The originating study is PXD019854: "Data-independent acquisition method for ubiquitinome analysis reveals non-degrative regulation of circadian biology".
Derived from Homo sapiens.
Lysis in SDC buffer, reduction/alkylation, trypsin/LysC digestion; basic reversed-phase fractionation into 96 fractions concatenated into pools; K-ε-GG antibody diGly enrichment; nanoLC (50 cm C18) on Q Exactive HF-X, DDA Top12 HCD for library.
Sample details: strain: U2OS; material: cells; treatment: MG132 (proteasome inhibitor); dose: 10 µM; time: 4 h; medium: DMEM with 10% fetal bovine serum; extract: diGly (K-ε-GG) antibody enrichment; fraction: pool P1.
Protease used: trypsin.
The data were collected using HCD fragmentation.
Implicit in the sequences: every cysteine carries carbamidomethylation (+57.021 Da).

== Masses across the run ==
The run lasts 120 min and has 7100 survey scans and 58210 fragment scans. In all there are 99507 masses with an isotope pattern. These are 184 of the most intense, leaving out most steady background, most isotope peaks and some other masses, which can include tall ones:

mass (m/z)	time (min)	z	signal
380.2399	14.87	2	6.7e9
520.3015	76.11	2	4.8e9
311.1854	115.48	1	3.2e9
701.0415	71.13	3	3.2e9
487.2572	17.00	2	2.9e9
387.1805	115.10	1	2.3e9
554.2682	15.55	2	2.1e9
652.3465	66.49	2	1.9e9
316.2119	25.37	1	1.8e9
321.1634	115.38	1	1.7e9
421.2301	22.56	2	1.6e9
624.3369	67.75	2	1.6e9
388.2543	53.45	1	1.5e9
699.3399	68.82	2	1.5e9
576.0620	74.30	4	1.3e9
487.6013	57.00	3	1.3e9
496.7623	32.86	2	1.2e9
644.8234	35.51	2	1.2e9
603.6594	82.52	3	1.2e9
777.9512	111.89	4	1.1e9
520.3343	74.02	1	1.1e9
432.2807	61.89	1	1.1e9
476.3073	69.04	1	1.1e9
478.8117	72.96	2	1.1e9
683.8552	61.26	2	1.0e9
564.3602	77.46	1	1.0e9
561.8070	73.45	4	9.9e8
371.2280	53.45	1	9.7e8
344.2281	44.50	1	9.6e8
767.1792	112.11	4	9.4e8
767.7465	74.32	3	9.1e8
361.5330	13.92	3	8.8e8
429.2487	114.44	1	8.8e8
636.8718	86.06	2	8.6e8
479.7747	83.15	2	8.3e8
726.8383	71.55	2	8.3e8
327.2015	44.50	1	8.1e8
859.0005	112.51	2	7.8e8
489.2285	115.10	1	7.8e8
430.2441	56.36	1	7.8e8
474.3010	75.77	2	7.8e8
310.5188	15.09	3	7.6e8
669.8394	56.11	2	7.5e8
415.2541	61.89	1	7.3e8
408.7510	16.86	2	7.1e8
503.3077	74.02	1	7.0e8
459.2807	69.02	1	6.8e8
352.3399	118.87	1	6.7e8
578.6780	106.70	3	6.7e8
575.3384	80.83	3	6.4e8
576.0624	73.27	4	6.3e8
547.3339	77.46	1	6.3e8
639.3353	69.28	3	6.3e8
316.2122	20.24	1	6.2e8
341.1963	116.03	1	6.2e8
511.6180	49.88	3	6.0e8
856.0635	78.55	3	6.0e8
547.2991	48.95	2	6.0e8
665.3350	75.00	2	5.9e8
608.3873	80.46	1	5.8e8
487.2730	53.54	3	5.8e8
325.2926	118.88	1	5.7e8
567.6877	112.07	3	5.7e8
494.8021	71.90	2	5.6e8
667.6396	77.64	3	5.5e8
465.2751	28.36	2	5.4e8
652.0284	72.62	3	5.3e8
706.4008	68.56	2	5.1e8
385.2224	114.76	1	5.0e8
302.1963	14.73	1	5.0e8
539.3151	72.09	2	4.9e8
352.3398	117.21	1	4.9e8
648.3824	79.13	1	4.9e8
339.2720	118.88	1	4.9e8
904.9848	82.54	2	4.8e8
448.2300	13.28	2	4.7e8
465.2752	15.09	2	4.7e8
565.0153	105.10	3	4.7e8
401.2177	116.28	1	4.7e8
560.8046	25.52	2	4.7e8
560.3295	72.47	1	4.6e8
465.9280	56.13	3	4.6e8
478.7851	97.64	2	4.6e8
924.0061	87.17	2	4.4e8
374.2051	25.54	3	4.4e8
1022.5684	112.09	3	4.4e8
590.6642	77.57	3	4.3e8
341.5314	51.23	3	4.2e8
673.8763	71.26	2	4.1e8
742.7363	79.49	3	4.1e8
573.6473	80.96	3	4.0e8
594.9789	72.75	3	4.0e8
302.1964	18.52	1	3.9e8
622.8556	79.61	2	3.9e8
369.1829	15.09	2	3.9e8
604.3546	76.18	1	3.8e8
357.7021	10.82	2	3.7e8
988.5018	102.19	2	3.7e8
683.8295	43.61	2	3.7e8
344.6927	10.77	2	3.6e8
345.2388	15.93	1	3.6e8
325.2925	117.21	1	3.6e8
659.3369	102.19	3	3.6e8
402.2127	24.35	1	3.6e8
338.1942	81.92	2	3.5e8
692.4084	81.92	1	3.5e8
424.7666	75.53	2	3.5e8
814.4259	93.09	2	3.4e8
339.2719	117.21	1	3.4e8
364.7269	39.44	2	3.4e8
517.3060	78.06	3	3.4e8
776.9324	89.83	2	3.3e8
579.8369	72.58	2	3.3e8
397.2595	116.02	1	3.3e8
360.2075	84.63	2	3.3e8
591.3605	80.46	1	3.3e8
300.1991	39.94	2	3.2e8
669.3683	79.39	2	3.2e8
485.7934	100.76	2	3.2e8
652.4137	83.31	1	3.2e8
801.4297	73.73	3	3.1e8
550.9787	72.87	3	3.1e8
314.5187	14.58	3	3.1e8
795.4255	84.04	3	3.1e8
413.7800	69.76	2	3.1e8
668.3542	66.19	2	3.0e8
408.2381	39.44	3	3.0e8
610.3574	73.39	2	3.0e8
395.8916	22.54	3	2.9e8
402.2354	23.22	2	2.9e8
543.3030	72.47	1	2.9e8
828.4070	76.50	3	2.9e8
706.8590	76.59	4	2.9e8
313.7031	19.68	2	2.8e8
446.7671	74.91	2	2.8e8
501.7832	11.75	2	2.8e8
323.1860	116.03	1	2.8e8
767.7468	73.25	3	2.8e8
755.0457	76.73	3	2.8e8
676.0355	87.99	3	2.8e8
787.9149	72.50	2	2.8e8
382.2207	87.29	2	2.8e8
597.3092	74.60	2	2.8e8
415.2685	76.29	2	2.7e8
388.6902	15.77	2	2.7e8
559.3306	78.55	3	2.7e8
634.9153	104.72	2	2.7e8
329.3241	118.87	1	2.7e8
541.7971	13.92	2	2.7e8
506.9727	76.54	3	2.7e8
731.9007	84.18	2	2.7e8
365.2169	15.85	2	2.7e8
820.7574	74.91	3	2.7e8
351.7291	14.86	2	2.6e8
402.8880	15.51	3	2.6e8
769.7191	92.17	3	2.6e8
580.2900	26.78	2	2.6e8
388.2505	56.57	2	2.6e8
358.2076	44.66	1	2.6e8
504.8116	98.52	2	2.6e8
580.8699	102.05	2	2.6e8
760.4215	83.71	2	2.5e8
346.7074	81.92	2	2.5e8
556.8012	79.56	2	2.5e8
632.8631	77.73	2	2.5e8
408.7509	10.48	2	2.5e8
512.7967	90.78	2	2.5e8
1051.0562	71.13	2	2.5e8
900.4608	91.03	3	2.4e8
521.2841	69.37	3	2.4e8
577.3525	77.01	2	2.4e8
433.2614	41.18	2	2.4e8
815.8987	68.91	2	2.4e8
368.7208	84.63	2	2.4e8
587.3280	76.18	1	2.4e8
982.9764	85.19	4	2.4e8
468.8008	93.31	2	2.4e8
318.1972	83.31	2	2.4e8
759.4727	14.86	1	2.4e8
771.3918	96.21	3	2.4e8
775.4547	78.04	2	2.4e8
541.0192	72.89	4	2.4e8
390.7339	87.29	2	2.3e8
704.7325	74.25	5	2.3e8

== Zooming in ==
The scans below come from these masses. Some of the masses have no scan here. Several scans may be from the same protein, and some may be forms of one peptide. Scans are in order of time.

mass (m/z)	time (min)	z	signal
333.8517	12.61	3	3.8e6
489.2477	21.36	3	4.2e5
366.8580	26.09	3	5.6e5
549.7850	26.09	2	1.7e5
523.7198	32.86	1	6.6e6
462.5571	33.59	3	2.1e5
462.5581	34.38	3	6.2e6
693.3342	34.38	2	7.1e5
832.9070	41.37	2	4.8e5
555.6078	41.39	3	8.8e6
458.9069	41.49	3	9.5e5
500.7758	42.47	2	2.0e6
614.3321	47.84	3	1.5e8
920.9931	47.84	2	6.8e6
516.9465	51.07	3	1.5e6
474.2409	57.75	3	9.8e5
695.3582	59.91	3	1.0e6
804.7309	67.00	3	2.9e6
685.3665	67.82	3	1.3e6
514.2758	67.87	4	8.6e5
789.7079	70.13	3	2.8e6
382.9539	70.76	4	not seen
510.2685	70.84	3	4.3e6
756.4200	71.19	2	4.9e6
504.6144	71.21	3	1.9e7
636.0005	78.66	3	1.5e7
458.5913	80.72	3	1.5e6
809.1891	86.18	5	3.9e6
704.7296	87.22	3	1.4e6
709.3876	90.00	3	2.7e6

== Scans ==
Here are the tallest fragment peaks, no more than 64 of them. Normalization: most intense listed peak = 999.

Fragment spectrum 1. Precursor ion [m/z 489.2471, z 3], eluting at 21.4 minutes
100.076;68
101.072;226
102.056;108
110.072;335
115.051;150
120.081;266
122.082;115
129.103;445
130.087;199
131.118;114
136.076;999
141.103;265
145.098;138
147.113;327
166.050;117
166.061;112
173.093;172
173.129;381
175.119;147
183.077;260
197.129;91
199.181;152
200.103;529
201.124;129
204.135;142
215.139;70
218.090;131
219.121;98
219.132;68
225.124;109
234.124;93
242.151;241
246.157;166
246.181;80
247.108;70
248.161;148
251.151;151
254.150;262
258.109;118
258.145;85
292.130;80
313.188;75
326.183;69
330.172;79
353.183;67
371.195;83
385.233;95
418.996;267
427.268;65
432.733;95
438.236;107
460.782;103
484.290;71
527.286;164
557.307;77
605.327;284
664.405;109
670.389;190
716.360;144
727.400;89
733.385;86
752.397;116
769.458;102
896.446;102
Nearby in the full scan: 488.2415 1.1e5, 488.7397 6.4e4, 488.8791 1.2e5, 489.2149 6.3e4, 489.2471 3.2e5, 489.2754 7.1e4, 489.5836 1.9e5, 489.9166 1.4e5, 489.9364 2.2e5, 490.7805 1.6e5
Peak identities: y1 +K = 147.113; y2 +T = 248.161; y4 +DK[GG] = 605.327; y5 +Q = 733.385; y6 +Y = 896.446; b2 +AQ = 200.103; b3 +L = 313.188; y1-18 = 129.103; y1-17 = 130.087; y5-17 = 716.360; b2-17 = 183.077; int LQE-18 = 353.183; int LQE = 371.195; Imm-Q = 101.072; Imm-E = 102.056; Imm-Y = 136.076
Assignment: AQLQEYQDK[GG]TK
ID confidence: very high
From: Golgin subfamily B member 1 (GOLGB1, Q14789)

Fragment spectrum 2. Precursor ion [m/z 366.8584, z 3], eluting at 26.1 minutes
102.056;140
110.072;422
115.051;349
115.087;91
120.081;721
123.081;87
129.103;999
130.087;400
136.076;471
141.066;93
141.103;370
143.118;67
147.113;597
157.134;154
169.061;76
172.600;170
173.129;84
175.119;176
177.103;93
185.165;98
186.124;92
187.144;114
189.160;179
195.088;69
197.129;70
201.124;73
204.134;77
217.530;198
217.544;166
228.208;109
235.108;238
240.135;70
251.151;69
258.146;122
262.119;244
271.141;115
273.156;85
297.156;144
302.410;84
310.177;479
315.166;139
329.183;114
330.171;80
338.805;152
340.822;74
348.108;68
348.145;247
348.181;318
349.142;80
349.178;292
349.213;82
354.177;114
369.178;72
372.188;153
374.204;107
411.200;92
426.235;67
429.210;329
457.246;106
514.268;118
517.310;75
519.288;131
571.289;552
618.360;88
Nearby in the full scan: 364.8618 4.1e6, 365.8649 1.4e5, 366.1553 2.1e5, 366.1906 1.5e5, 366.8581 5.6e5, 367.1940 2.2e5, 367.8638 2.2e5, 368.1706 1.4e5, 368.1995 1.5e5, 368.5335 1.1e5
Peak identities: y1 +K = 147.113; y2 +Y = 310.177; y3 +F = 457.246; y4 +G = 514.268; y5 +G = 571.289; b2 +K[GG]E = 372.188; b3 +G = 429.210; y1-18 = 129.103; y1-17 = 130.087; b2-18 = 354.177; b3-18 = 411.200; int GGF = 262.119; int GVGG = 271.141; Imm-E = 102.056; Imm-F = 120.081; Imm-Y = 136.076
Assignment: K[GG]EGVGGFYK
ID confidence: very high
From: Solute carrier family 25 member 32 (SLC25A32, Q9H2D1)

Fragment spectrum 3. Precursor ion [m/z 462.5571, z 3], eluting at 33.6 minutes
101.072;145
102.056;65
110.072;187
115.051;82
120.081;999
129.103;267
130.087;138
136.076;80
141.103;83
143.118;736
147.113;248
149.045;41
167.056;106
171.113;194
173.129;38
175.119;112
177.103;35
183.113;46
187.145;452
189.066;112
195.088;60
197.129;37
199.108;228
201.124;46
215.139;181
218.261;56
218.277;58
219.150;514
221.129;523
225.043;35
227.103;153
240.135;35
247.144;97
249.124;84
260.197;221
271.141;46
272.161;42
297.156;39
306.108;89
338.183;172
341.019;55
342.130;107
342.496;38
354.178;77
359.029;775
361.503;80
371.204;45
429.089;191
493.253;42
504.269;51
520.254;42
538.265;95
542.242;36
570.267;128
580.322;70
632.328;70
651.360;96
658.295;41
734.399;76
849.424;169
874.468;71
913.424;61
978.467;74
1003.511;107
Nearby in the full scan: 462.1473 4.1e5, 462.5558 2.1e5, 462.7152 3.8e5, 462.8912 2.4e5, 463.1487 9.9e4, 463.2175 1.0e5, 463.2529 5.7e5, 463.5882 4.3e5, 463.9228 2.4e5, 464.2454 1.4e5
Peak identities: y1 +R = 175.119; y2 +Y = 338.183; y3 +K[GG] = 580.322; y4 +A = 651.360; y6 +DM[Oxidation] = 913.424; y8^2 +PE = 570.267; b2 +VF = 247.144; y5-64 = 734.399; y6-64 = 849.424; y7-64 = 978.467; y8-64^2 = 538.265; a2 = 219.150; int PED = 342.130; Imm-E = 102.056; Imm-F = 120.081; Imm-Y = 136.076
Assignment: VFPEDM[Oxidation]AK[GG]YR
ID confidence: very high
From: Mediator of RNA polymerase II transcription subunit 10 (MED10, Q9BTT4)

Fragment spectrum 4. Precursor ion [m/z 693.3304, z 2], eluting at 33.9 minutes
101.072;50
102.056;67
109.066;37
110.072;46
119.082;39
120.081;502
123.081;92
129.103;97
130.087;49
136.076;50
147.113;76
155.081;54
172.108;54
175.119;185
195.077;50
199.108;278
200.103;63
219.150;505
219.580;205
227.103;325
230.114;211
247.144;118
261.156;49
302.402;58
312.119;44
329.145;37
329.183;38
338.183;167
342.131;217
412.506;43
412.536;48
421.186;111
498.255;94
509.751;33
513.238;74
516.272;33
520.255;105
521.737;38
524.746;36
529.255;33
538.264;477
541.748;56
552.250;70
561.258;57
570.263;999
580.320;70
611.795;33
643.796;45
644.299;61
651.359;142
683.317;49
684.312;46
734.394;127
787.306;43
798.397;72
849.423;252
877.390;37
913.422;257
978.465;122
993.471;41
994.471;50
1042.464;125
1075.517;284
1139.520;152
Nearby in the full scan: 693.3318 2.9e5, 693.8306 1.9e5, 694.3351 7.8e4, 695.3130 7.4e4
The same neutral mass as scan 3, in a different charge state and at about the same time. Recurring here: that scan's b2, y1, y2, y3, y4, y6 and y8^2.
Peak identities: y1 +R = 175.119; y2 +Y = 338.183; y3 +K[GG] = 580.320; y4 +A = 651.359; y5 +M[Oxidation] = 798.397; y6 +D = 913.422; y7 +E = 1042.464; y7^2 = 521.737; y8 +P = 1139.520; y8^2 = 570.263; y9^2 +F = 643.796; b2 +VF = 247.144; b8^2 = 524.746; y5-64 = 734.394; y6-64 = 849.423; y7-64 = 978.465; y8-64 = 1075.517; y8-64^2 = 538.264; y8-18^2 = 561.258; y9-64^2 = 611.795; a2 = 219.150; int PE-28 = 199.108; int PE = 227.103; int PED = 342.131; Imm-E = 102.056; Imm-F = 120.081; Imm-Y = 136.076; y9^2 M+1 = 644.299
Assignment: VFPEDM[Oxidation]AK[GG]YR
ID confidence: very high
From: Mediator of RNA polymerase II transcription subunit 10 (MED10, Q9BTT4)

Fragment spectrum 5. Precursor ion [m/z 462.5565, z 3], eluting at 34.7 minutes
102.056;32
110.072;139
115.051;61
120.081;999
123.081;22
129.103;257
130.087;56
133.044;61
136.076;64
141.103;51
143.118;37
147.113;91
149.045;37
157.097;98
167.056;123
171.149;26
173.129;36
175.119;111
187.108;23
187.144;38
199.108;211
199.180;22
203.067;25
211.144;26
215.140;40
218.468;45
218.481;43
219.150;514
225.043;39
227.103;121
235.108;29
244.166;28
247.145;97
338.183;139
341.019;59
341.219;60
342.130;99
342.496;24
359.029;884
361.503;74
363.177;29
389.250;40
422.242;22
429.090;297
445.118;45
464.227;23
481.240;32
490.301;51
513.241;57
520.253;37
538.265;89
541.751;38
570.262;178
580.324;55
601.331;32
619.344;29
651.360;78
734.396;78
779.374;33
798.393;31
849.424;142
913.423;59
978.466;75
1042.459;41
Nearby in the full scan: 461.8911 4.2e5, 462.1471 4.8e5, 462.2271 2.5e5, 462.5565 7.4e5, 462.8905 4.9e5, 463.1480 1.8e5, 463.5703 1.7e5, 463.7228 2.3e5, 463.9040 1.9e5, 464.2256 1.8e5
The same neutral mass as scan 4, at another charge. The peaks in common include scan 4's y1, y2, y3, y4, y5, y6, y7 and y8^2.
Peak identities: y1 +R = 175.119; y2 +Y = 338.183; y3 +K[GG] = 580.324; y4 +A = 651.360; y5 +M[Oxidation] = 798.393; y6 +D = 913.423; y7 +E = 1042.459; y8^2 +P = 570.262; b2 +VF = 247.145; y5-64 = 734.396; y6-64 = 849.424; y7-64 = 978.466; y8-64^2 = 538.265; a2 = 219.150; int PED = 342.130; Imm-E = 102.056; Imm-F = 120.081; Imm-Y = 136.076
Assignment: VFPEDM[Oxidation]AK[GG]YR
ID confidence: very high
From: Mediator of RNA polymerase II transcription subunit 10 (MED10, Q9BTT4)

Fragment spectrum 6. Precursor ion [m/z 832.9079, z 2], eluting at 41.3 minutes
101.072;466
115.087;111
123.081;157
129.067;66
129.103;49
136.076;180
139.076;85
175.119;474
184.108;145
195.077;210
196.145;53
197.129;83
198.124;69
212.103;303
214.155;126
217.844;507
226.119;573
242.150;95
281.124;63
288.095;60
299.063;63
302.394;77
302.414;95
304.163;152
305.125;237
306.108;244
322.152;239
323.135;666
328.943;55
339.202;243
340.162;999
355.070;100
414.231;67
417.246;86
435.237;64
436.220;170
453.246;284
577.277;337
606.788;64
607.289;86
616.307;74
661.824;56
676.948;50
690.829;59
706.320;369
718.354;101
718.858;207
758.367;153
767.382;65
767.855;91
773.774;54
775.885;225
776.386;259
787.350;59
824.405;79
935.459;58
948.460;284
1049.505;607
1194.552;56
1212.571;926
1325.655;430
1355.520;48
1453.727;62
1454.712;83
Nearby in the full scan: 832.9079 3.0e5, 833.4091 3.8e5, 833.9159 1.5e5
Peak identities: y1 +R = 175.119; y2 +E = 304.163; y3 +L = 417.246; y4 +C = 577.277; y5 +E = 706.320; y6 +K[GG] = 948.460; y7 +T = 1049.505; y8 +Y = 1212.571; y8^2 = 606.788; y9 +L = 1325.655; y11^2 +PQ = 775.885; b2 +NP = 212.103; b3 +Q = 340.162; b4 +L = 453.246; b5 +Y = 616.307; y8-18 = 1194.552; y10-18^2 = 718.354; b2-17 = 195.077; b3-18 = 322.152; b3-17 = 323.135; b4-18 = 435.237; b4-17 = 436.220; a2 = 184.108; int PQ-28 = 198.124; int QL-28 = 214.155; int PQ = 226.119; int QL = 242.150; int PQL = 339.202; Imm-Q = 101.072; Imm-Y = 136.076; y8^2 M+1 = 607.289; y11^2 M+1 = 776.386
Assignment: NPQLYTK[GG]ECLER
ID confidence: very high
From: Mediator of RNA polymerase II transcription subunit 10 (MED10, Q9BTT4)

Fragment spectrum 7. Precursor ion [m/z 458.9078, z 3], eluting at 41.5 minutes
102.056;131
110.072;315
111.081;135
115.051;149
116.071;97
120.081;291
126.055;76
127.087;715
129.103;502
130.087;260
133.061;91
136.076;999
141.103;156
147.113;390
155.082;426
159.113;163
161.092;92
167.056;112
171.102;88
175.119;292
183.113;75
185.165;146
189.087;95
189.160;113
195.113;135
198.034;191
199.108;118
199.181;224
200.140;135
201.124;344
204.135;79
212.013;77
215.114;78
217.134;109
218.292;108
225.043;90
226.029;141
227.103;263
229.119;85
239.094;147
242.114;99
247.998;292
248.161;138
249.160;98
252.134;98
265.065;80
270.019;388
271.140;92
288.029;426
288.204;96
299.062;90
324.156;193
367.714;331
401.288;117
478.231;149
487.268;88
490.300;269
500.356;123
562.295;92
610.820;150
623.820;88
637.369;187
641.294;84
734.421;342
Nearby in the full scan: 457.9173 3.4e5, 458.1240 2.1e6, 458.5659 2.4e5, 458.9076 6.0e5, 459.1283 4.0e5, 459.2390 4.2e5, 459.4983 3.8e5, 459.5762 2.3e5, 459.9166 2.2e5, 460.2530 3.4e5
Peak identities: y1 +K = 147.113; y2 +T = 248.161; y3 +K[GG] = 490.300; y4 +F = 637.369; y5 +P = 734.421; y5^2 = 367.714; y8^2 +PEY = 562.295; y9^2 +P = 610.820; b2 +GP = 155.082; b3 +P = 252.134; b5 +PE = 478.231; b6 +Y = 641.294; y1-18 = 129.103; y1-17 = 130.087; y2-17^2 = 116.071; a2 = 127.087; int PP = 195.113; int PE-28 = 199.108; int PE = 227.103; int PPE = 324.156; int PFK[GG] = 487.268; Imm-E = 102.056; Imm-F = 120.081; Imm-Y = 136.076
Assignment: GPPPEYPFK[GG]TK
ID confidence: very high
From: Angiomotin-like protein 1 (AMOTL1, Q8IY63)

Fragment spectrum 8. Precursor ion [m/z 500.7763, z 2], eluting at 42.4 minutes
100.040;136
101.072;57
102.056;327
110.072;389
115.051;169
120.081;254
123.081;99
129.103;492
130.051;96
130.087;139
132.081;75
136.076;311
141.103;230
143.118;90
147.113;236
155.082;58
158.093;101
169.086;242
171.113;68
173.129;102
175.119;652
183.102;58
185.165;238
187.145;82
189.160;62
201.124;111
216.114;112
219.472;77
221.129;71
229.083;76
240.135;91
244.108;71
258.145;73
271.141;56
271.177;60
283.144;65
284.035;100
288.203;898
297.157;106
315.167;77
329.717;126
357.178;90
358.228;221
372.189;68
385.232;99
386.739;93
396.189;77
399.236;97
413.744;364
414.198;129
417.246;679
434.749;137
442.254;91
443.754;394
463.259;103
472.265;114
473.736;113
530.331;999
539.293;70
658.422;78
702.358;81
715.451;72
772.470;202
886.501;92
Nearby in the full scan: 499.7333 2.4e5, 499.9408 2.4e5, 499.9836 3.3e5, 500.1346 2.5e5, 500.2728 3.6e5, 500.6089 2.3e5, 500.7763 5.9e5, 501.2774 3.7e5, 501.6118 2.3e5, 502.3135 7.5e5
Peak identities: y1 +R = 175.119; y2 +L = 288.203; y3 +E = 417.246; y4 +L = 530.331; y5 +K[GG] = 772.470; y5^2 = 386.739; b1 +[Acetyl]-G = 100.040; b2 +E = 229.083; b5^2 +K[GG]LE = 357.178; y1-17 = 158.093; y2-17 = 271.177; y3-18 = 399.236; y6-18^2 = 442.254; Imm-E = 102.056
Assignment: [Acetyl]-GEK[GG]LELR
ID confidence: very high
From: Histone-lysine N-methyltransferase, H3 lysine-79 specific (DOT1L, Q8TEK3)

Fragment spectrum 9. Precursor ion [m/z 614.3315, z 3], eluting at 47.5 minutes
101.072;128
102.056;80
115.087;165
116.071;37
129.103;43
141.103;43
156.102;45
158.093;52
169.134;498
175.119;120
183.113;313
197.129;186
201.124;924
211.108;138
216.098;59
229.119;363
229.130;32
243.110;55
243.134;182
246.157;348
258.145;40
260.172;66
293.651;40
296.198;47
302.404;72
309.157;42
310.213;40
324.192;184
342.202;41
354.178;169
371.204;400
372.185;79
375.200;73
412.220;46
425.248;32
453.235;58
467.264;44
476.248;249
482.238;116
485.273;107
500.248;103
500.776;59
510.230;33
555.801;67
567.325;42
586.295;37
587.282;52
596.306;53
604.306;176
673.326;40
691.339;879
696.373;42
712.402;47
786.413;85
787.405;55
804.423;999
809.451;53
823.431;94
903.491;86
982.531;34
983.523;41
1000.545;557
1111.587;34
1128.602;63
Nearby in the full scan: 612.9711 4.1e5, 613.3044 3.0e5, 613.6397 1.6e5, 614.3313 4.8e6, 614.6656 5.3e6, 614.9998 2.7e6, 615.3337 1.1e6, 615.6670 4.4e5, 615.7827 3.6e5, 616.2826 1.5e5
Peak identities: y1 +R = 175.119; y2 +A = 246.157; y3 +E = 375.200; y4 +T = 476.248; y5 +Q = 604.306; y6 +S = 691.339; y7 +L = 804.423; y8 +V = 903.491; y9 +P = 1000.545; y9^2 = 500.776; y10 +Q = 1128.602; b2 +EV = 229.119; b3 +L = 342.202; y1-17 = 158.093; y2-17 = 229.130; y5-18 = 586.295; y5-17 = 587.282; y5-18^2 = 293.651; y6-18 = 673.326; y7-18 = 786.413; y9-18 = 982.531; y9-17 = 983.523; y10-17 = 1111.587; y10-18^2 = 555.801; b2-18 = 211.108; b3-18 = 324.192; b4-18 = 453.235; b6-18 = 823.431; b6-18^2 = 412.220; a1 = 102.056; a2 = 201.124; int PV-28 = 169.134; int PV = 197.129; int SQ = 216.098; int LE = 243.134; int PVL = 310.213; int K[GG]Q = 371.204; int LEK[GG]-18 = 467.264; int EK[GG]Q-18 = 482.238; int LEK[GG] = 485.273; int EK[GG]Q = 500.248; int K[GG]QPV = 567.325; Imm-Q = 101.072
Assignment: EVLEK[GG]QPVLSQTEAR
ID confidence: very high
From: Proteasome subunit beta type-4 (PSMB4, P28070)

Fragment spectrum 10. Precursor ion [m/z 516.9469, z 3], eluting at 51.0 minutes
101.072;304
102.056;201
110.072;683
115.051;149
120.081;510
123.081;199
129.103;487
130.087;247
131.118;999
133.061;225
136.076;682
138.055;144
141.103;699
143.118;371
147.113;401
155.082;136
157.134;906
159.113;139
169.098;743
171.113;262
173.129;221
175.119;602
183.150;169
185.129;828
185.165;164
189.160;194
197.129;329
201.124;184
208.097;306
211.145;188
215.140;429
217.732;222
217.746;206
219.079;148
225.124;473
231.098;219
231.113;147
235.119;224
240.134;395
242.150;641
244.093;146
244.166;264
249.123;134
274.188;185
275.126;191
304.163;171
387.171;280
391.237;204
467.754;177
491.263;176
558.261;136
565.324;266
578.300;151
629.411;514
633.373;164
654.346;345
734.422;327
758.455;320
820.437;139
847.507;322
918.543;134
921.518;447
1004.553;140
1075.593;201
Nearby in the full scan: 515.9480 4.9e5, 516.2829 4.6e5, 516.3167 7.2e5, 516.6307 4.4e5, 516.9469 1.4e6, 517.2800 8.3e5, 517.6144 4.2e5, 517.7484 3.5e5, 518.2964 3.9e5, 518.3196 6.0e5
Peak identities: y1 +R = 175.119; y2 +V = 274.188; y4 +IK[GG] = 629.411; y5 +E = 758.455; y6 +Y = 921.518; y10^2 = 654.346; b2 +LQ = 242.150; y7-64 = 1004.553; y8-64 = 1075.593; b2-17 = 225.124; int PAA = 240.134; int PAAM[Oxidation] = 387.171; Imm-Q = 101.072; Imm-E = 102.056; Imm-Y = 136.076
Assignment: LQPAAM[Oxidation]YEIK[GG]VR
ID confidence: very high
From: Interleukin-7 receptor subunit alpha (IL7R, P16871)

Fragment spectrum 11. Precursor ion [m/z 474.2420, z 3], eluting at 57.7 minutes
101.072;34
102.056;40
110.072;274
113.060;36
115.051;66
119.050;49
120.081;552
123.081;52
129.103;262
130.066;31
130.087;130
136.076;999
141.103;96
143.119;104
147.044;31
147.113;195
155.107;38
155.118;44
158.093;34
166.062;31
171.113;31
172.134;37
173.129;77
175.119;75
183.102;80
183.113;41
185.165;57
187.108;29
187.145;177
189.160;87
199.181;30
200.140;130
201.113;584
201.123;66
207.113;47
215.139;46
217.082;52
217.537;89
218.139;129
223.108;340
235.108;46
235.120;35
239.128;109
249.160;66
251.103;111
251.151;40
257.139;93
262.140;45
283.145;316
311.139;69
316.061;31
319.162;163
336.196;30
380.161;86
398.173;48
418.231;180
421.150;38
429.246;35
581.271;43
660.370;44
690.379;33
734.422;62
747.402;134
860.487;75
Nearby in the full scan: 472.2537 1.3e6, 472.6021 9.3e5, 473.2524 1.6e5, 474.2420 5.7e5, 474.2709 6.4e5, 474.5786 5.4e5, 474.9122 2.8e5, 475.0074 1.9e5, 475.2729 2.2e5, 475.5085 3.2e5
Peak identities: y1 +K = 147.113; y2 +D = 262.140; y3 +G = 319.162; y4 +V = 418.231; y5 +K[GG] = 660.370; y6 +S = 747.402; y7 +L = 860.487; b2 +YF = 311.139; b3 +S = 398.173; y1-18 = 129.103; y1-17 = 130.087; b3-18 = 380.161; a2 = 283.145; int LS-28 = 173.129; int LS-18 = 183.113; int LS = 201.123; int FS-28 = 207.113; int SY-28 = 223.108; int FS = 235.108; int SY = 251.103; int SK[GG]V = 429.246; Imm-F = 120.081; Imm-Y = 136.076
Assignment: YFSYLSK[GG]VGDK
ID confidence: very high
From: RNA polymerase-associated protein CTR9 homolog (CTR9, Q6PD62)

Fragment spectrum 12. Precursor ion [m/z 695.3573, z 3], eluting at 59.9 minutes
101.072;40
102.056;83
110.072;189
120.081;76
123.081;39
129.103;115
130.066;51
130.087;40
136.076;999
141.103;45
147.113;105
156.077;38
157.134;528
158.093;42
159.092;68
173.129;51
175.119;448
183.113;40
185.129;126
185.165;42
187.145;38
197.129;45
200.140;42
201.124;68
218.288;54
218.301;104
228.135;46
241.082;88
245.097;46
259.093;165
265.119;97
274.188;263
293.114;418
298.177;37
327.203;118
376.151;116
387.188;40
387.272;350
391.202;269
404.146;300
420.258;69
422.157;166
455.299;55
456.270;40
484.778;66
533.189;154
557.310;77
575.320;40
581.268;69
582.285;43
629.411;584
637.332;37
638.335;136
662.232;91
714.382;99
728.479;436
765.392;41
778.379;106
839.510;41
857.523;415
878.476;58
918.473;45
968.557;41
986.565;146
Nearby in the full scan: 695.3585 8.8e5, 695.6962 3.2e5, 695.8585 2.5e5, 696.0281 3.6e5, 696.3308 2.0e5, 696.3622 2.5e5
Peak identities: y1 +K = 147.113; y3 +PM[Oxidation] = 391.202; y7 = 778.379; b2 +AI = 185.129; b4 +DS = 387.188; b6 +IH = 637.332; b7 +Q = 765.392; b8 +L = 878.476; y1-18 = 129.103; y1-17 = 130.087; y3-64 = 327.203; y7-64 = 714.382; a2 = 157.134; Imm-Q = 101.072; Imm-H = 110.072; Imm-W = 159.092
Assignment: AIDSIHQLWK[GG]GTTQPM[Oxidation]K
ID confidence: very high
From: Histone-lysine N-methyltransferase, H3 lysine-79 specific (DOT1L, Q8TEK3)

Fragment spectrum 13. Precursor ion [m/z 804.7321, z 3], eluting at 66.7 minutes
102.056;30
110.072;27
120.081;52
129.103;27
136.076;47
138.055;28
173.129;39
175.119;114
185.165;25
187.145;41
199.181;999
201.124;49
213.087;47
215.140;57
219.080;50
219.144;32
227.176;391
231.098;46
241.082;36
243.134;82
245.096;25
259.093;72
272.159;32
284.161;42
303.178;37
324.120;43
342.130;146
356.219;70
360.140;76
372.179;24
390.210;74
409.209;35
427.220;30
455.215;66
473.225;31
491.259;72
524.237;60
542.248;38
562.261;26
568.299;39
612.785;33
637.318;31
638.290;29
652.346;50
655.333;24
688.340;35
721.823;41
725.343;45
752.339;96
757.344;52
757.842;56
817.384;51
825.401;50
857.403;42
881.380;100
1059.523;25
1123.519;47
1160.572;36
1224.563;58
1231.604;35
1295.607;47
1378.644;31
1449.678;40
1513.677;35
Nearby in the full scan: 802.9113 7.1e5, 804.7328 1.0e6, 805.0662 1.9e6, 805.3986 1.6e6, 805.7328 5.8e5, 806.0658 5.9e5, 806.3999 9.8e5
Peak identities: y1 +R = 175.119; y2 +Q = 303.178; y3 +S = 390.210; y4 +T = 491.259; y5 +M[Oxidation] = 638.290; y6 +N = 752.339; y7 +E = 881.380; y8 +K[GG] = 1123.519; y8^2 = 562.261; y9 +T = 1224.563; y9^2 = 612.785; y10 +A = 1295.607; y11^2 +M[Oxidation] = 721.823; y12 +A = 1513.677; y12^2 = 757.344; y14^2 +SI = 857.403; b2 +LI = 227.176; b3 +E = 356.219; y6-64 = 688.340; y7-64 = 817.384; y8-64 = 1059.523; y9-64 = 1160.572; y10-64 = 1231.604; y11-64 = 1378.644; y12-64 = 1449.678; y12-64^2 = 725.343; y14-64^2 = 825.401; b5-18 = 568.299; a2 = 199.181; int IS-28 = 173.129; int TI-28 = 187.145; int IS = 201.124; int ET-18 = 213.087; int TI = 215.140; int AM[Oxidation] = 219.080; int ET = 231.098; int EE-18 = 241.082; int IE = 243.134; int EE = 259.093; int SIA = 272.159; int EET-18 = 342.130; int EET = 360.140; int IEE = 372.179; int IEET = 473.225; Imm-E = 102.056; y12^2 M+1 = 757.842
Assignment: LIEETISIAM[Oxidation]ATK[GG]ENM[Oxidation]TSQR
ID confidence: very high
From: Golgi SNAP receptor complex member 1 (GOSR1, O95249)

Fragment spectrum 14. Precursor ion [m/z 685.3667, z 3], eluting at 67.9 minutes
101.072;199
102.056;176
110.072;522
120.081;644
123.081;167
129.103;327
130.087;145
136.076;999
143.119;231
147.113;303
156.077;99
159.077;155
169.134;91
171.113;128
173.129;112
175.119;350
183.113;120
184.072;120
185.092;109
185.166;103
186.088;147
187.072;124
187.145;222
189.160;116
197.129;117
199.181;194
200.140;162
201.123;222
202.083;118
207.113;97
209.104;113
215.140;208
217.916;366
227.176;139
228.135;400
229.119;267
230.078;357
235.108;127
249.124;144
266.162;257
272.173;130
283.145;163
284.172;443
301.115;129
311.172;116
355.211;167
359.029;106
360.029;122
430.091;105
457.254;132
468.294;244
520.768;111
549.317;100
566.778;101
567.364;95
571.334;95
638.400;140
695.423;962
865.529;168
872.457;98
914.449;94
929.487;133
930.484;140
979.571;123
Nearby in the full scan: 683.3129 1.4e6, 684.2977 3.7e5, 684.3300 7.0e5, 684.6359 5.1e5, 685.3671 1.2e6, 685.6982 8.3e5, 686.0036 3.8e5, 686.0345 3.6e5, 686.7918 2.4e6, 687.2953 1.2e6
Peak identities: y1 +K = 147.113; y2 +H = 284.172; y3 +A = 355.211; y4 +L = 468.294; y5 +V = 567.364; y6 +A = 638.400; y7 +G = 695.423; y9 +GI = 865.529; y10 +N = 979.571; b2 +ND = 230.078; b3 +A = 301.115; y1-18 = 129.103; y1-17 = 130.087; y2-18 = 266.162; a2 = 202.083; int GIG = 228.135; Imm-H = 110.072; Imm-Y = 136.076
Assignment: NDAK[GG]NLYAANGIGAVLAHK
ID confidence: very high
From: RNA polymerase-associated protein CTR9 homolog (CTR9, Q6PD62)

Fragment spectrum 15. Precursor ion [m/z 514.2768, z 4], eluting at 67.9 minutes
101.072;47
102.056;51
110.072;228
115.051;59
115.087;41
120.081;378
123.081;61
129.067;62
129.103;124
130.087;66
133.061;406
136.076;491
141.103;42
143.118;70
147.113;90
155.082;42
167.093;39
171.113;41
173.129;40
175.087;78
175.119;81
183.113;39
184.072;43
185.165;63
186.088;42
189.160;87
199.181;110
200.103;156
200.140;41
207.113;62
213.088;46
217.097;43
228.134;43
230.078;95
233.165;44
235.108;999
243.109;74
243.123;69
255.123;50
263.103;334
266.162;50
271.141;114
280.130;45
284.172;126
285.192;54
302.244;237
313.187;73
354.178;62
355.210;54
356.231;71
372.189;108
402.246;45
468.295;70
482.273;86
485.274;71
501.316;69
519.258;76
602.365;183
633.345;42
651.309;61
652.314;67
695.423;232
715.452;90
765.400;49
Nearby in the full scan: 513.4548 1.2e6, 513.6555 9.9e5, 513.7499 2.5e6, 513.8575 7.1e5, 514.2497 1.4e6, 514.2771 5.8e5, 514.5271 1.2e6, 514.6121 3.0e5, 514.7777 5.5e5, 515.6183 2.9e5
Same neutral mass as scan 14, in a different charge state and at about the same time. The peaks in common include scan 14's b2, y1, y2, y3, y4 and y7.
Peak identities: y1 +K = 147.113; y2 +H = 284.172; y3 +A = 355.210; y4 +L = 468.295; y7 +GAV = 695.423; b2 +ND = 230.078; y1-18 = 129.103; y1-17 = 130.087; y2-18 = 266.162; int GIG = 228.134; int ANG = 243.109; Imm-H = 110.072; Imm-Y = 136.076
Assignment: NDAK[GG]NLYAANGIGAVLAHK
ID confidence: high
From: RNA polymerase-associated protein CTR9 homolog (CTR9, Q6PD62)

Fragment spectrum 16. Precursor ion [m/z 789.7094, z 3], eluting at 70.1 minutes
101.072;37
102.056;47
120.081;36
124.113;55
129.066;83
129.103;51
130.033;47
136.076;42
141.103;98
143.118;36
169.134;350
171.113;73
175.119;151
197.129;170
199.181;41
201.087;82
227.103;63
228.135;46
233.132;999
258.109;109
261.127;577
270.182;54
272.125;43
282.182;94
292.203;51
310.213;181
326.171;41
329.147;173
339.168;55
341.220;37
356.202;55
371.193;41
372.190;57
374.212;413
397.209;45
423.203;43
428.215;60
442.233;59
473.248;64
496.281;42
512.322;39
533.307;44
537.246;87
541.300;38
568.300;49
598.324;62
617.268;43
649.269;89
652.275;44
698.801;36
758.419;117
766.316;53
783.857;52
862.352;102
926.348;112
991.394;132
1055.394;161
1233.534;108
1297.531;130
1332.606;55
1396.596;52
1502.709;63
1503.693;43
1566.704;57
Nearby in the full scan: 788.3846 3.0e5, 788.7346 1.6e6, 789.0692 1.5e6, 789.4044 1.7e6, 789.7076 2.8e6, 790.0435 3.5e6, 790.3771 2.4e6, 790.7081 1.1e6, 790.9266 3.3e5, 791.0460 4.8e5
Peak identities: y1 +R = 175.119; y3 +TM[Oxidation] = 423.203; y4 +N = 537.246; y5 +D = 652.275; y6 +N = 766.316; y7 +C = 926.348; y8 +E = 1055.394; y9 +K[GG] = 1297.531; y9^2 = 649.269; y10 +V = 1396.596; y10^2 = 698.801; y12 +GL = 1566.704; y12^2 = 783.857; b2 +M[Oxidation]L = 261.127; b3 +L = 374.212; y4-64 = 473.248; y7-64 = 862.352; y8-64 = 991.394; y9-64 = 1233.534; y9-64^2 = 617.268; y10-64 = 1332.606; y12-64 = 1502.709; b2-64 = 197.129; b3-64 = 310.213; b3-18 = 356.202; a2 = 233.132; int GA-28 = 101.072; int GA = 129.066; int LG-28 = 143.118; int LG = 171.113; int AE = 201.087; int AVG = 228.135; int GAE = 258.109; int VGL = 270.182; int AEA = 272.125; int GAEA = 329.147; int AVGL = 341.220; int LGAE = 371.193; int K[GG]E = 372.190; int GLVK[GG] = 512.322; Imm-E = 102.056
Assignment: M[Oxidation]LLGAEAVGLVK[GG]ECNDNTM[Oxidation]R
ID confidence: very high
From: Anoctamin-10 (ANO10, Q9NW15)

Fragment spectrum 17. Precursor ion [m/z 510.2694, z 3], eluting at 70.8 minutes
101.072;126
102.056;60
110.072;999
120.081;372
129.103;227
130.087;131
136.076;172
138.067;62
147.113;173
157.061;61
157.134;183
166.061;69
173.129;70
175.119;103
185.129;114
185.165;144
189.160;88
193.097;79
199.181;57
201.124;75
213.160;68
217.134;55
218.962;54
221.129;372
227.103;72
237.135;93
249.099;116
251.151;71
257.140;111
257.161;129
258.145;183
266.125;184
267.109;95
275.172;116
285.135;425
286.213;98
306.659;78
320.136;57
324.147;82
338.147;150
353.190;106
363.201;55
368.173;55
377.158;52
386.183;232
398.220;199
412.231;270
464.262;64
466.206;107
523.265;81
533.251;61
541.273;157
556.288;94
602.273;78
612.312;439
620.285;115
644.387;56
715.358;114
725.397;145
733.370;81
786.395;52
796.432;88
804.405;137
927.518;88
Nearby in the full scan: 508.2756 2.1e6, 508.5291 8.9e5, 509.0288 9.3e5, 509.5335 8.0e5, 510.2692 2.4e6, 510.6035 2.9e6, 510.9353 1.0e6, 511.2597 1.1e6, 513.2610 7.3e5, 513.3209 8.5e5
Peak identities: y1 +K = 147.113; y2 +Q = 275.172; y3 +H = 412.231; y4 +E = 541.273; y5 +A = 612.312; y5^2 = 306.659; y6 +L = 725.397; y6^2 = 363.201; y7 +A = 796.432; b3 +TFH = 386.183; b4 +F = 533.251; b5 +S = 620.285; b6 +L = 733.370; b7 +A = 804.405; y1-18 = 129.103; y1-17 = 130.087; y2-18 = 257.161; y2-17 = 258.145; y4-18 = 523.265; b3-18 = 368.173; b5-18 = 602.273; b6-18 = 715.358; b7-18 = 786.395; a2 = 221.129; int LA-28 = 157.134; int SL-28 = 173.129; int LA = 185.129; int SL = 201.124; int EH-18 = 249.099; int FH-28 = 257.140; int HQ = 266.125; int EH = 267.109; int FH = 285.135; int AEH-18 = 320.136; int AEH = 338.147; int AEHQ = 466.206; Imm-Q = 101.072; Imm-E = 102.056; Imm-H = 110.072; Imm-F = 120.081
Assignment: TFHFSLALAEHQK
ID confidence: very high
From: Zinc finger and SCAN domain-containing protein 18 (ZSCAN18, Q8TBC5)

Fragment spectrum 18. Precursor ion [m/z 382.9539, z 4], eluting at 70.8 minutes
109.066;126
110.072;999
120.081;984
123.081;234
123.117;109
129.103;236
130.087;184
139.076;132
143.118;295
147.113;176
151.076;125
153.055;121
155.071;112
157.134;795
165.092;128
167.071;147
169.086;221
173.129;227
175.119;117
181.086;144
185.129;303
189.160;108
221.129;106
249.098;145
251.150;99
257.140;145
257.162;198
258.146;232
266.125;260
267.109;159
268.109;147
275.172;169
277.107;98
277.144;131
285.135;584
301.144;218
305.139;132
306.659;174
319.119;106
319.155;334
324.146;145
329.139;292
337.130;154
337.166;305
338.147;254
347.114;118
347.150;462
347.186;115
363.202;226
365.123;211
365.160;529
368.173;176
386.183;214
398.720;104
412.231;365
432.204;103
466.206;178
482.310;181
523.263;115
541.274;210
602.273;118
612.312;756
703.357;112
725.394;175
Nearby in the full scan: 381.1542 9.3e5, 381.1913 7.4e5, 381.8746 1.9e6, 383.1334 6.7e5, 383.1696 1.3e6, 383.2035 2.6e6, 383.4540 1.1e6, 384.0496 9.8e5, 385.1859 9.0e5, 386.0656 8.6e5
The same neutral mass as scan 17, at another charge and at about the same time. Shared peaks include that scan's y1, y2, y3, y4, y5, y5^2, y6 and y6^2.
Peak identities: y1 +K = 147.113; y2 +Q = 275.172; y3 +H = 412.231; y4 +E = 541.274; y5 +A = 612.312; y5^2 = 306.659; y6 +L = 725.394; y6^2 = 363.202; y7^2 +A = 398.720; b3 +TFH = 386.183; y1-18 = 129.103; y1-17 = 130.087; y2-18 = 257.162; y2-17 = 258.146; y4-18 = 523.263; b3-18 = 368.173; b5-18 = 602.273; a2 = 221.129; int AEH = 338.147; int FHF = 432.204; int AEHQ = 466.206; Imm-H = 110.072; Imm-F = 120.081
Assignment: TFHFSLALAEHQK
ID confidence: very high
From: Zinc finger and SCAN domain-containing protein 18 (ZSCAN18, Q8TBC5)

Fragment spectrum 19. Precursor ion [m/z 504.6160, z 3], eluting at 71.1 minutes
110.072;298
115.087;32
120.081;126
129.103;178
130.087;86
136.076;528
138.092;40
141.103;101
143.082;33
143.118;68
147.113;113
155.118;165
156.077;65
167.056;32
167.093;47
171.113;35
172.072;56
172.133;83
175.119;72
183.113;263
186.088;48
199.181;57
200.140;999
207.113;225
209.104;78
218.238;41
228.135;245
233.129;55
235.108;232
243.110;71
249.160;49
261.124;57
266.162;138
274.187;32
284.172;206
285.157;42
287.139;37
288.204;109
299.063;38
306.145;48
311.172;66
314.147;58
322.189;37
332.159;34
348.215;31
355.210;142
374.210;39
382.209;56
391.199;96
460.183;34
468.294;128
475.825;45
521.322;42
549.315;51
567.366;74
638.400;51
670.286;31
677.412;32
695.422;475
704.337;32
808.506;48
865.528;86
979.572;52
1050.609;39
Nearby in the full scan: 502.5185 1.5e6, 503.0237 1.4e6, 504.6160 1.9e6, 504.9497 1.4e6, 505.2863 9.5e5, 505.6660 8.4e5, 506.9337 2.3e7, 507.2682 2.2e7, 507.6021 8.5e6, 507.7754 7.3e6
Relative to scan 15, the neutral mass is about 542.25 Da lighter. Shared peaks include that scan's y1, y2, y3, y4 and y7.
Peak identities: y1 +K = 147.113; y2 +H = 284.172; y3 +A = 355.210; y4 +L = 468.294; y5 +V = 567.366; y6 +A = 638.400; y7 +G = 695.422; y7^2 = 348.215; y8 +I = 808.506; y9 +G = 865.528; y10 +N = 979.572; y11 +A = 1050.609; b2 +NL = 228.135; b3 +Y = 391.199; b7 = 704.337; y1-18 = 129.103; y1-17 = 130.087; y2-18 = 266.162; a2 = 200.140; int AA-28 = 115.087; int AA = 143.082; int GI-28 = 143.118; int GI = 171.113; int NG = 172.072; int AN = 186.088; int YA-28 = 207.113; int AH = 209.104; int YA = 235.108; int ANG = 243.110; int NGI = 285.157; int YAA = 306.145; int AANG = 314.147; int LAH = 322.189; Imm-H = 110.072; Imm-Y = 136.076
Assignment: NLYAANGIGAVLAHK
ID confidence: very high
From: RNA polymerase-associated protein CTR9 homolog (CTR9, Q6PD62)

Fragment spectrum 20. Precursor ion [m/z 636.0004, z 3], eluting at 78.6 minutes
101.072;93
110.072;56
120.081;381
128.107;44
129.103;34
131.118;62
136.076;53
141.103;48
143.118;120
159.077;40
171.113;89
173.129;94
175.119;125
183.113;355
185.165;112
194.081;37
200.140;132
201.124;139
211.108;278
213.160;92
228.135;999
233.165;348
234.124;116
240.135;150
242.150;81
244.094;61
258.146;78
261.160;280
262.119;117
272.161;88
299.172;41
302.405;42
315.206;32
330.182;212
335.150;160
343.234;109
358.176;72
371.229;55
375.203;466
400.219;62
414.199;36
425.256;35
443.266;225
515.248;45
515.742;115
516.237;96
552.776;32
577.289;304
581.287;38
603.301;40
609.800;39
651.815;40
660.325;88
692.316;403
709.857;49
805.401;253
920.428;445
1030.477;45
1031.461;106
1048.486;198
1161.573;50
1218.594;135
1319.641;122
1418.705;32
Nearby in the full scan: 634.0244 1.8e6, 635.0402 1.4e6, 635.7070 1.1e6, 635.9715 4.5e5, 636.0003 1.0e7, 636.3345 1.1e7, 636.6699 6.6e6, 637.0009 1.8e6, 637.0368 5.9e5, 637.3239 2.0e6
Peak identities: y1 +R = 175.119; y2 +C = 335.150; y3 +K[GG] = 577.289; y4 +D = 692.316; y5 +I = 805.401; y6 +D = 920.428; y7 +Q = 1048.486; y8 +L = 1161.573; y8^2 = 581.287; y9 +G = 1218.594; y9^2 = 609.800; y10 +T = 1319.641; y10^2 = 660.325; y11 +V = 1418.705; y11^2 = 709.857; b2 +LN = 228.135; b3 +F = 375.203; y7-18 = 1030.477; y7-17 = 1031.461; y7-18^2 = 515.742; y7-17^2 = 516.237; y10-17^2 = 651.815; b2-17 = 211.108; b3-17 = 358.176; a2 = 200.140; int GL-28 = 143.118; int TG = 159.077; int GL = 171.113; int VT-28 = 173.129; int VT-18 = 183.113; int IV-28 = 185.165; int VT = 201.124; int IV = 213.160; int FI-28 = 233.165; int NF-28 = 234.124; int VTG-18 = 240.135; int LQ = 242.150; int QD = 244.094; int VTG = 258.146; int FI = 261.160; int NF = 262.119; int TGL = 272.161; int GLQ = 299.172; int IVTG = 371.229; int TGLQ = 400.219; int GLQD = 414.199; Imm-Q = 101.072; Imm-F = 120.081
Assignment: LNFIVTGLQDIDK[GG]CR
ID confidence: very high
From: Mediator of RNA polymerase II transcription subunit 10 (MED10, Q9BTT4)

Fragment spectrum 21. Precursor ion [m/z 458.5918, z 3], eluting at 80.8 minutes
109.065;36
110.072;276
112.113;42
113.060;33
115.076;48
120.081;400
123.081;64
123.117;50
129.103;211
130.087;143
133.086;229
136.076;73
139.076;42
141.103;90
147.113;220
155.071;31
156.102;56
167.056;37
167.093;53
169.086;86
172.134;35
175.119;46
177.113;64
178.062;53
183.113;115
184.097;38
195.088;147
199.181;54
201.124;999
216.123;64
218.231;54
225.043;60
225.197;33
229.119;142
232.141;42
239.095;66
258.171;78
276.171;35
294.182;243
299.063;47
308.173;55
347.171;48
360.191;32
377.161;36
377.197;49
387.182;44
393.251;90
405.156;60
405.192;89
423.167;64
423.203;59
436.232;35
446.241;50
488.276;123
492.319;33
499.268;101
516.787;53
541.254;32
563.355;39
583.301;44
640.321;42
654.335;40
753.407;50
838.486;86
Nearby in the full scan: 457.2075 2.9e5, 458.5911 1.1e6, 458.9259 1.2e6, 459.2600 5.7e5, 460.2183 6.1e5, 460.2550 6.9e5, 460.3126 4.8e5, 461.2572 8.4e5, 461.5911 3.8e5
Peak identities: y1 +K = 147.113; y2 +F = 294.182; y3 +V = 393.251; y4 +V = 492.319; y5 +A = 563.355; y8 +GAF = 838.486; y9^2 +H = 488.276; y10^2 +G = 516.787; b2 +DL = 229.119; y1-18 = 129.103; y1-17 = 130.087; y2-18 = 276.171; a2 = 201.124; int GH-28 = 167.093; int GH = 195.088; int IGH = 308.173; int GAFA = 347.171; Imm-H = 110.072; Imm-F = 120.081
Assignment: DLIGHGAFAVVFK
ID confidence: very high
From: Serine/threonine-protein kinase ULK1 (ULK1, O75385)

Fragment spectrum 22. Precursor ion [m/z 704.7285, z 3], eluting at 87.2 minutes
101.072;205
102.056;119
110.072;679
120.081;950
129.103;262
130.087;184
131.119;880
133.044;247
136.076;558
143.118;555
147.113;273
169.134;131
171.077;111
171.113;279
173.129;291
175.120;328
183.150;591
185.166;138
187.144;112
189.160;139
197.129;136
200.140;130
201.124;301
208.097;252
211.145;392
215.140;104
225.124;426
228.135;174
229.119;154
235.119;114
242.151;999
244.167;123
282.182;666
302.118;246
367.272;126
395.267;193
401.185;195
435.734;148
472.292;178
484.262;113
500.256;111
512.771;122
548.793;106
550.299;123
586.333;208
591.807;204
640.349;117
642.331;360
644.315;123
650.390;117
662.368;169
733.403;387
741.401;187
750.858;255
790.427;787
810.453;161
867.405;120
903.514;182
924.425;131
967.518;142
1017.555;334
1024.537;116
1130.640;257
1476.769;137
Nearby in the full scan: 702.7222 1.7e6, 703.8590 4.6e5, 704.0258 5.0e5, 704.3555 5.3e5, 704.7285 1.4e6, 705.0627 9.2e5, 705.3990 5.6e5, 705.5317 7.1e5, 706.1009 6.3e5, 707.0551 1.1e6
Peak identities: y1 +K = 147.113; y4 +CK[GG]L = 662.368; y5 +A = 733.403; y6 +G = 790.427; y7 +I = 903.514; y8 +N = 1017.555; y9 +L = 1130.640; y12 +SCV = 1476.769; b2 +LQ = 242.151; y1-18 = 129.103; y1-17 = 130.087; b2-17 = 225.124; int PIA = 282.182; int PIAL = 395.267; int PIALSC = 642.331; Imm-Q = 101.072; Imm-C(cam) = 133.044
Assignment: LQPIALSCVLNIGACK[GG]LK
ID confidence: very high
From: Peptidyl-prolyl cis-trans isomerase D (PPID, Q08752)

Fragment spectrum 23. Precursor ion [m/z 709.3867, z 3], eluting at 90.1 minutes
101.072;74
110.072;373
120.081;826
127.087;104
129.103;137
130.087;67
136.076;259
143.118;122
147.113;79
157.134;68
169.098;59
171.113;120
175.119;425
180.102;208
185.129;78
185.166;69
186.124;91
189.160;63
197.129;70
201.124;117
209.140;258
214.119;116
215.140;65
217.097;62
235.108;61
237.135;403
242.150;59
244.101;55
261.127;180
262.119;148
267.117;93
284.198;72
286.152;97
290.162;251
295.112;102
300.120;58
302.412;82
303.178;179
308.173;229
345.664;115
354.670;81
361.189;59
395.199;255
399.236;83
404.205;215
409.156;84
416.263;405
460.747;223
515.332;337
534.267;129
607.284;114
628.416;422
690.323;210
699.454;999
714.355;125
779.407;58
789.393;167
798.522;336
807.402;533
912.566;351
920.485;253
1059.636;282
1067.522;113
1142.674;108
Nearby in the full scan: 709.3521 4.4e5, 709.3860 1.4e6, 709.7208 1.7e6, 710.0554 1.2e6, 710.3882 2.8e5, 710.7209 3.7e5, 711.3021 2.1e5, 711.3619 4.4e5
Peak identities: y1 +R = 175.119; y2 +Q = 303.178; y3 +L = 416.263; y4 +V = 515.332; y5 +L = 628.416; y6 +A = 699.454; y7 +V = 798.522; y8 +N = 912.566; y9 +F = 1059.636; b2 +HV = 237.135; b3 +A = 308.173; b6 +PSD = 607.284; b7^2 +T = 354.670; b8 +V = 807.402; b8^2 = 404.205; b9 +L = 920.485; b9^2 = 460.747; b10 +M[Oxidation] = 1067.522; b10^2 = 534.267; b13^2 +FNV = 714.355; y2-17 = 286.152; y3-17 = 399.236; y10-64 = 1142.674; b3-18 = 290.162; b7-18 = 690.323; b7-18^2 = 345.664; b8-18 = 789.393; b8-18^2 = 395.199; a2 = 209.140; a8 = 779.407; int VA-28 = 143.118; int AL-28 = 157.134; int AP = 169.098; int VA = 171.113; int AL = 185.129; int NV-28 = 186.124; int TV = 201.124; int NV = 214.119; int LQ = 242.150; int LM[Oxidation] = 261.127; int FN = 262.119; int M[Oxidation]F-28 = 267.117; int VAL = 284.198; int M[Oxidation]F = 295.112; int PSD = 300.120; int FNV = 361.189; int M[Oxidation]FN = 409.156; Imm-Q = 101.072; Imm-H = 110.072; Imm-F = 120.081
Assignment: HVAPSDTVLM[Oxidation]FNVALVLQR
ID confidence: very high
From: RNA polymerase-associated protein CTR9 homolog (CTR9, Q6PD62)

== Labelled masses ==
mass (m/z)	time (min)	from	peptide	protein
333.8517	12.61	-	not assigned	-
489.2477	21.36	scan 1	AQLQEYQDK[GG]TK	GOLGB1
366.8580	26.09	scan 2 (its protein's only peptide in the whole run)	K[GG]EGVGGFYK	SLC25A32 (rests on one peptide)
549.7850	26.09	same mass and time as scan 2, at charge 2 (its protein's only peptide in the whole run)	K[GG]EGVGGFYK	SLC25A32 (rests on one peptide)
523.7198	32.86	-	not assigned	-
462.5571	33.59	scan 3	VFPEDM[Oxidation]AK[GG]YR	MED10
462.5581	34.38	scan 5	VFPEDM[Oxidation]AK[GG]YR	MED10
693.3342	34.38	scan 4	VFPEDM[Oxidation]AK[GG]YR	MED10
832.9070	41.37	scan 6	NPQLYTK[GG]ECLER	MED10
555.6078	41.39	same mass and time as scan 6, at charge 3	NPQLYTK[GG]ECLER	MED10
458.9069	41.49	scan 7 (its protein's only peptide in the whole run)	GPPPEYPFK[GG]TK	AMOTL1 (rests on one peptide)
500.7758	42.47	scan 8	[Acetyl]-GEK[GG]LELR	DOT1L
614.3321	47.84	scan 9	EVLEK[GG]QPVLSQTEAR	PSMB4
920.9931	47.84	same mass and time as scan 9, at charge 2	EVLEK[GG]QPVLSQTEAR	PSMB4
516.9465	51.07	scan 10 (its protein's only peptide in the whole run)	LQPAAM[Oxidation]YEIK[GG]VR	IL7R (rests on one peptide)
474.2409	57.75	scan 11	YFSYLSK[GG]VGDK	CTR9
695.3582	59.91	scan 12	AIDSIHQLWK[GG]GTTQPM[Oxidation]K	DOT1L
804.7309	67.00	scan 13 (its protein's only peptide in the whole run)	LIEETISIAM[Oxidation]ATK[GG]ENM[Oxidation]TSQR	GOSR1 (rests on one peptide)
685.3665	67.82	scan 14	NDAK[GG]NLYAANGIGAVLAHK	CTR9
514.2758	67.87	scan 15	NDAK[GG]NLYAANGIGAVLAHK	CTR9
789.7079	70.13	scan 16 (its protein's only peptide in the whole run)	M[Oxidation]LLGAEAVGLVK[GG]ECNDNTM[Oxidation]R	ANO10 (rests on one peptide)
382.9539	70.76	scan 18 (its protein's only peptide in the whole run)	TFHFSLALAEHQK	ZSCAN18 (rests on one peptide)
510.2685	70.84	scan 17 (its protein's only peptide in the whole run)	TFHFSLALAEHQK	ZSCAN18 (rests on one peptide)
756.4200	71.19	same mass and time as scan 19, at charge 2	NLYAANGIGAVLAHK	CTR9
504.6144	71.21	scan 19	NLYAANGIGAVLAHK	CTR9
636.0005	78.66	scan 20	LNFIVTGLQDIDK[GG]CR	MED10
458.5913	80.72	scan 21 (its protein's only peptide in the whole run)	DLIGHGAFAVVFK	ULK1 (rests on one peptide)
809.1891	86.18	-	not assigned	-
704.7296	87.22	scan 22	LQPIALSCVLNIGACK[GG]LK	PPID
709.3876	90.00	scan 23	HVAPSDTVLM[Oxidation]FNVALVLQR	CTR9

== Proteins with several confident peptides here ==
- Scans 3, 4, 5, 6 and 20: 3 peptides of Mediator of RNA polymerase II transcription subunit 10 (MED10, Q9BTT4). These scans cover residues 41-55, 76-87 and 116-125 of its 135 residues.
- Scans 8 and 12: 2 peptides of Histone-lysine N-methyltransferase, H3 lysine-79 specific (DOT1L, Q8TEK3). These scans cover residues 2-8 and 81-97 of its 1537 residues.
- Scans 11, 14, 15, 19 and 23: 4 peptides of RNA polymerase-associated protein CTR9 homolog (CTR9, Q6PD62). These scans cover residues 642-660, 745-763 and 792-802 of its 1173 residues.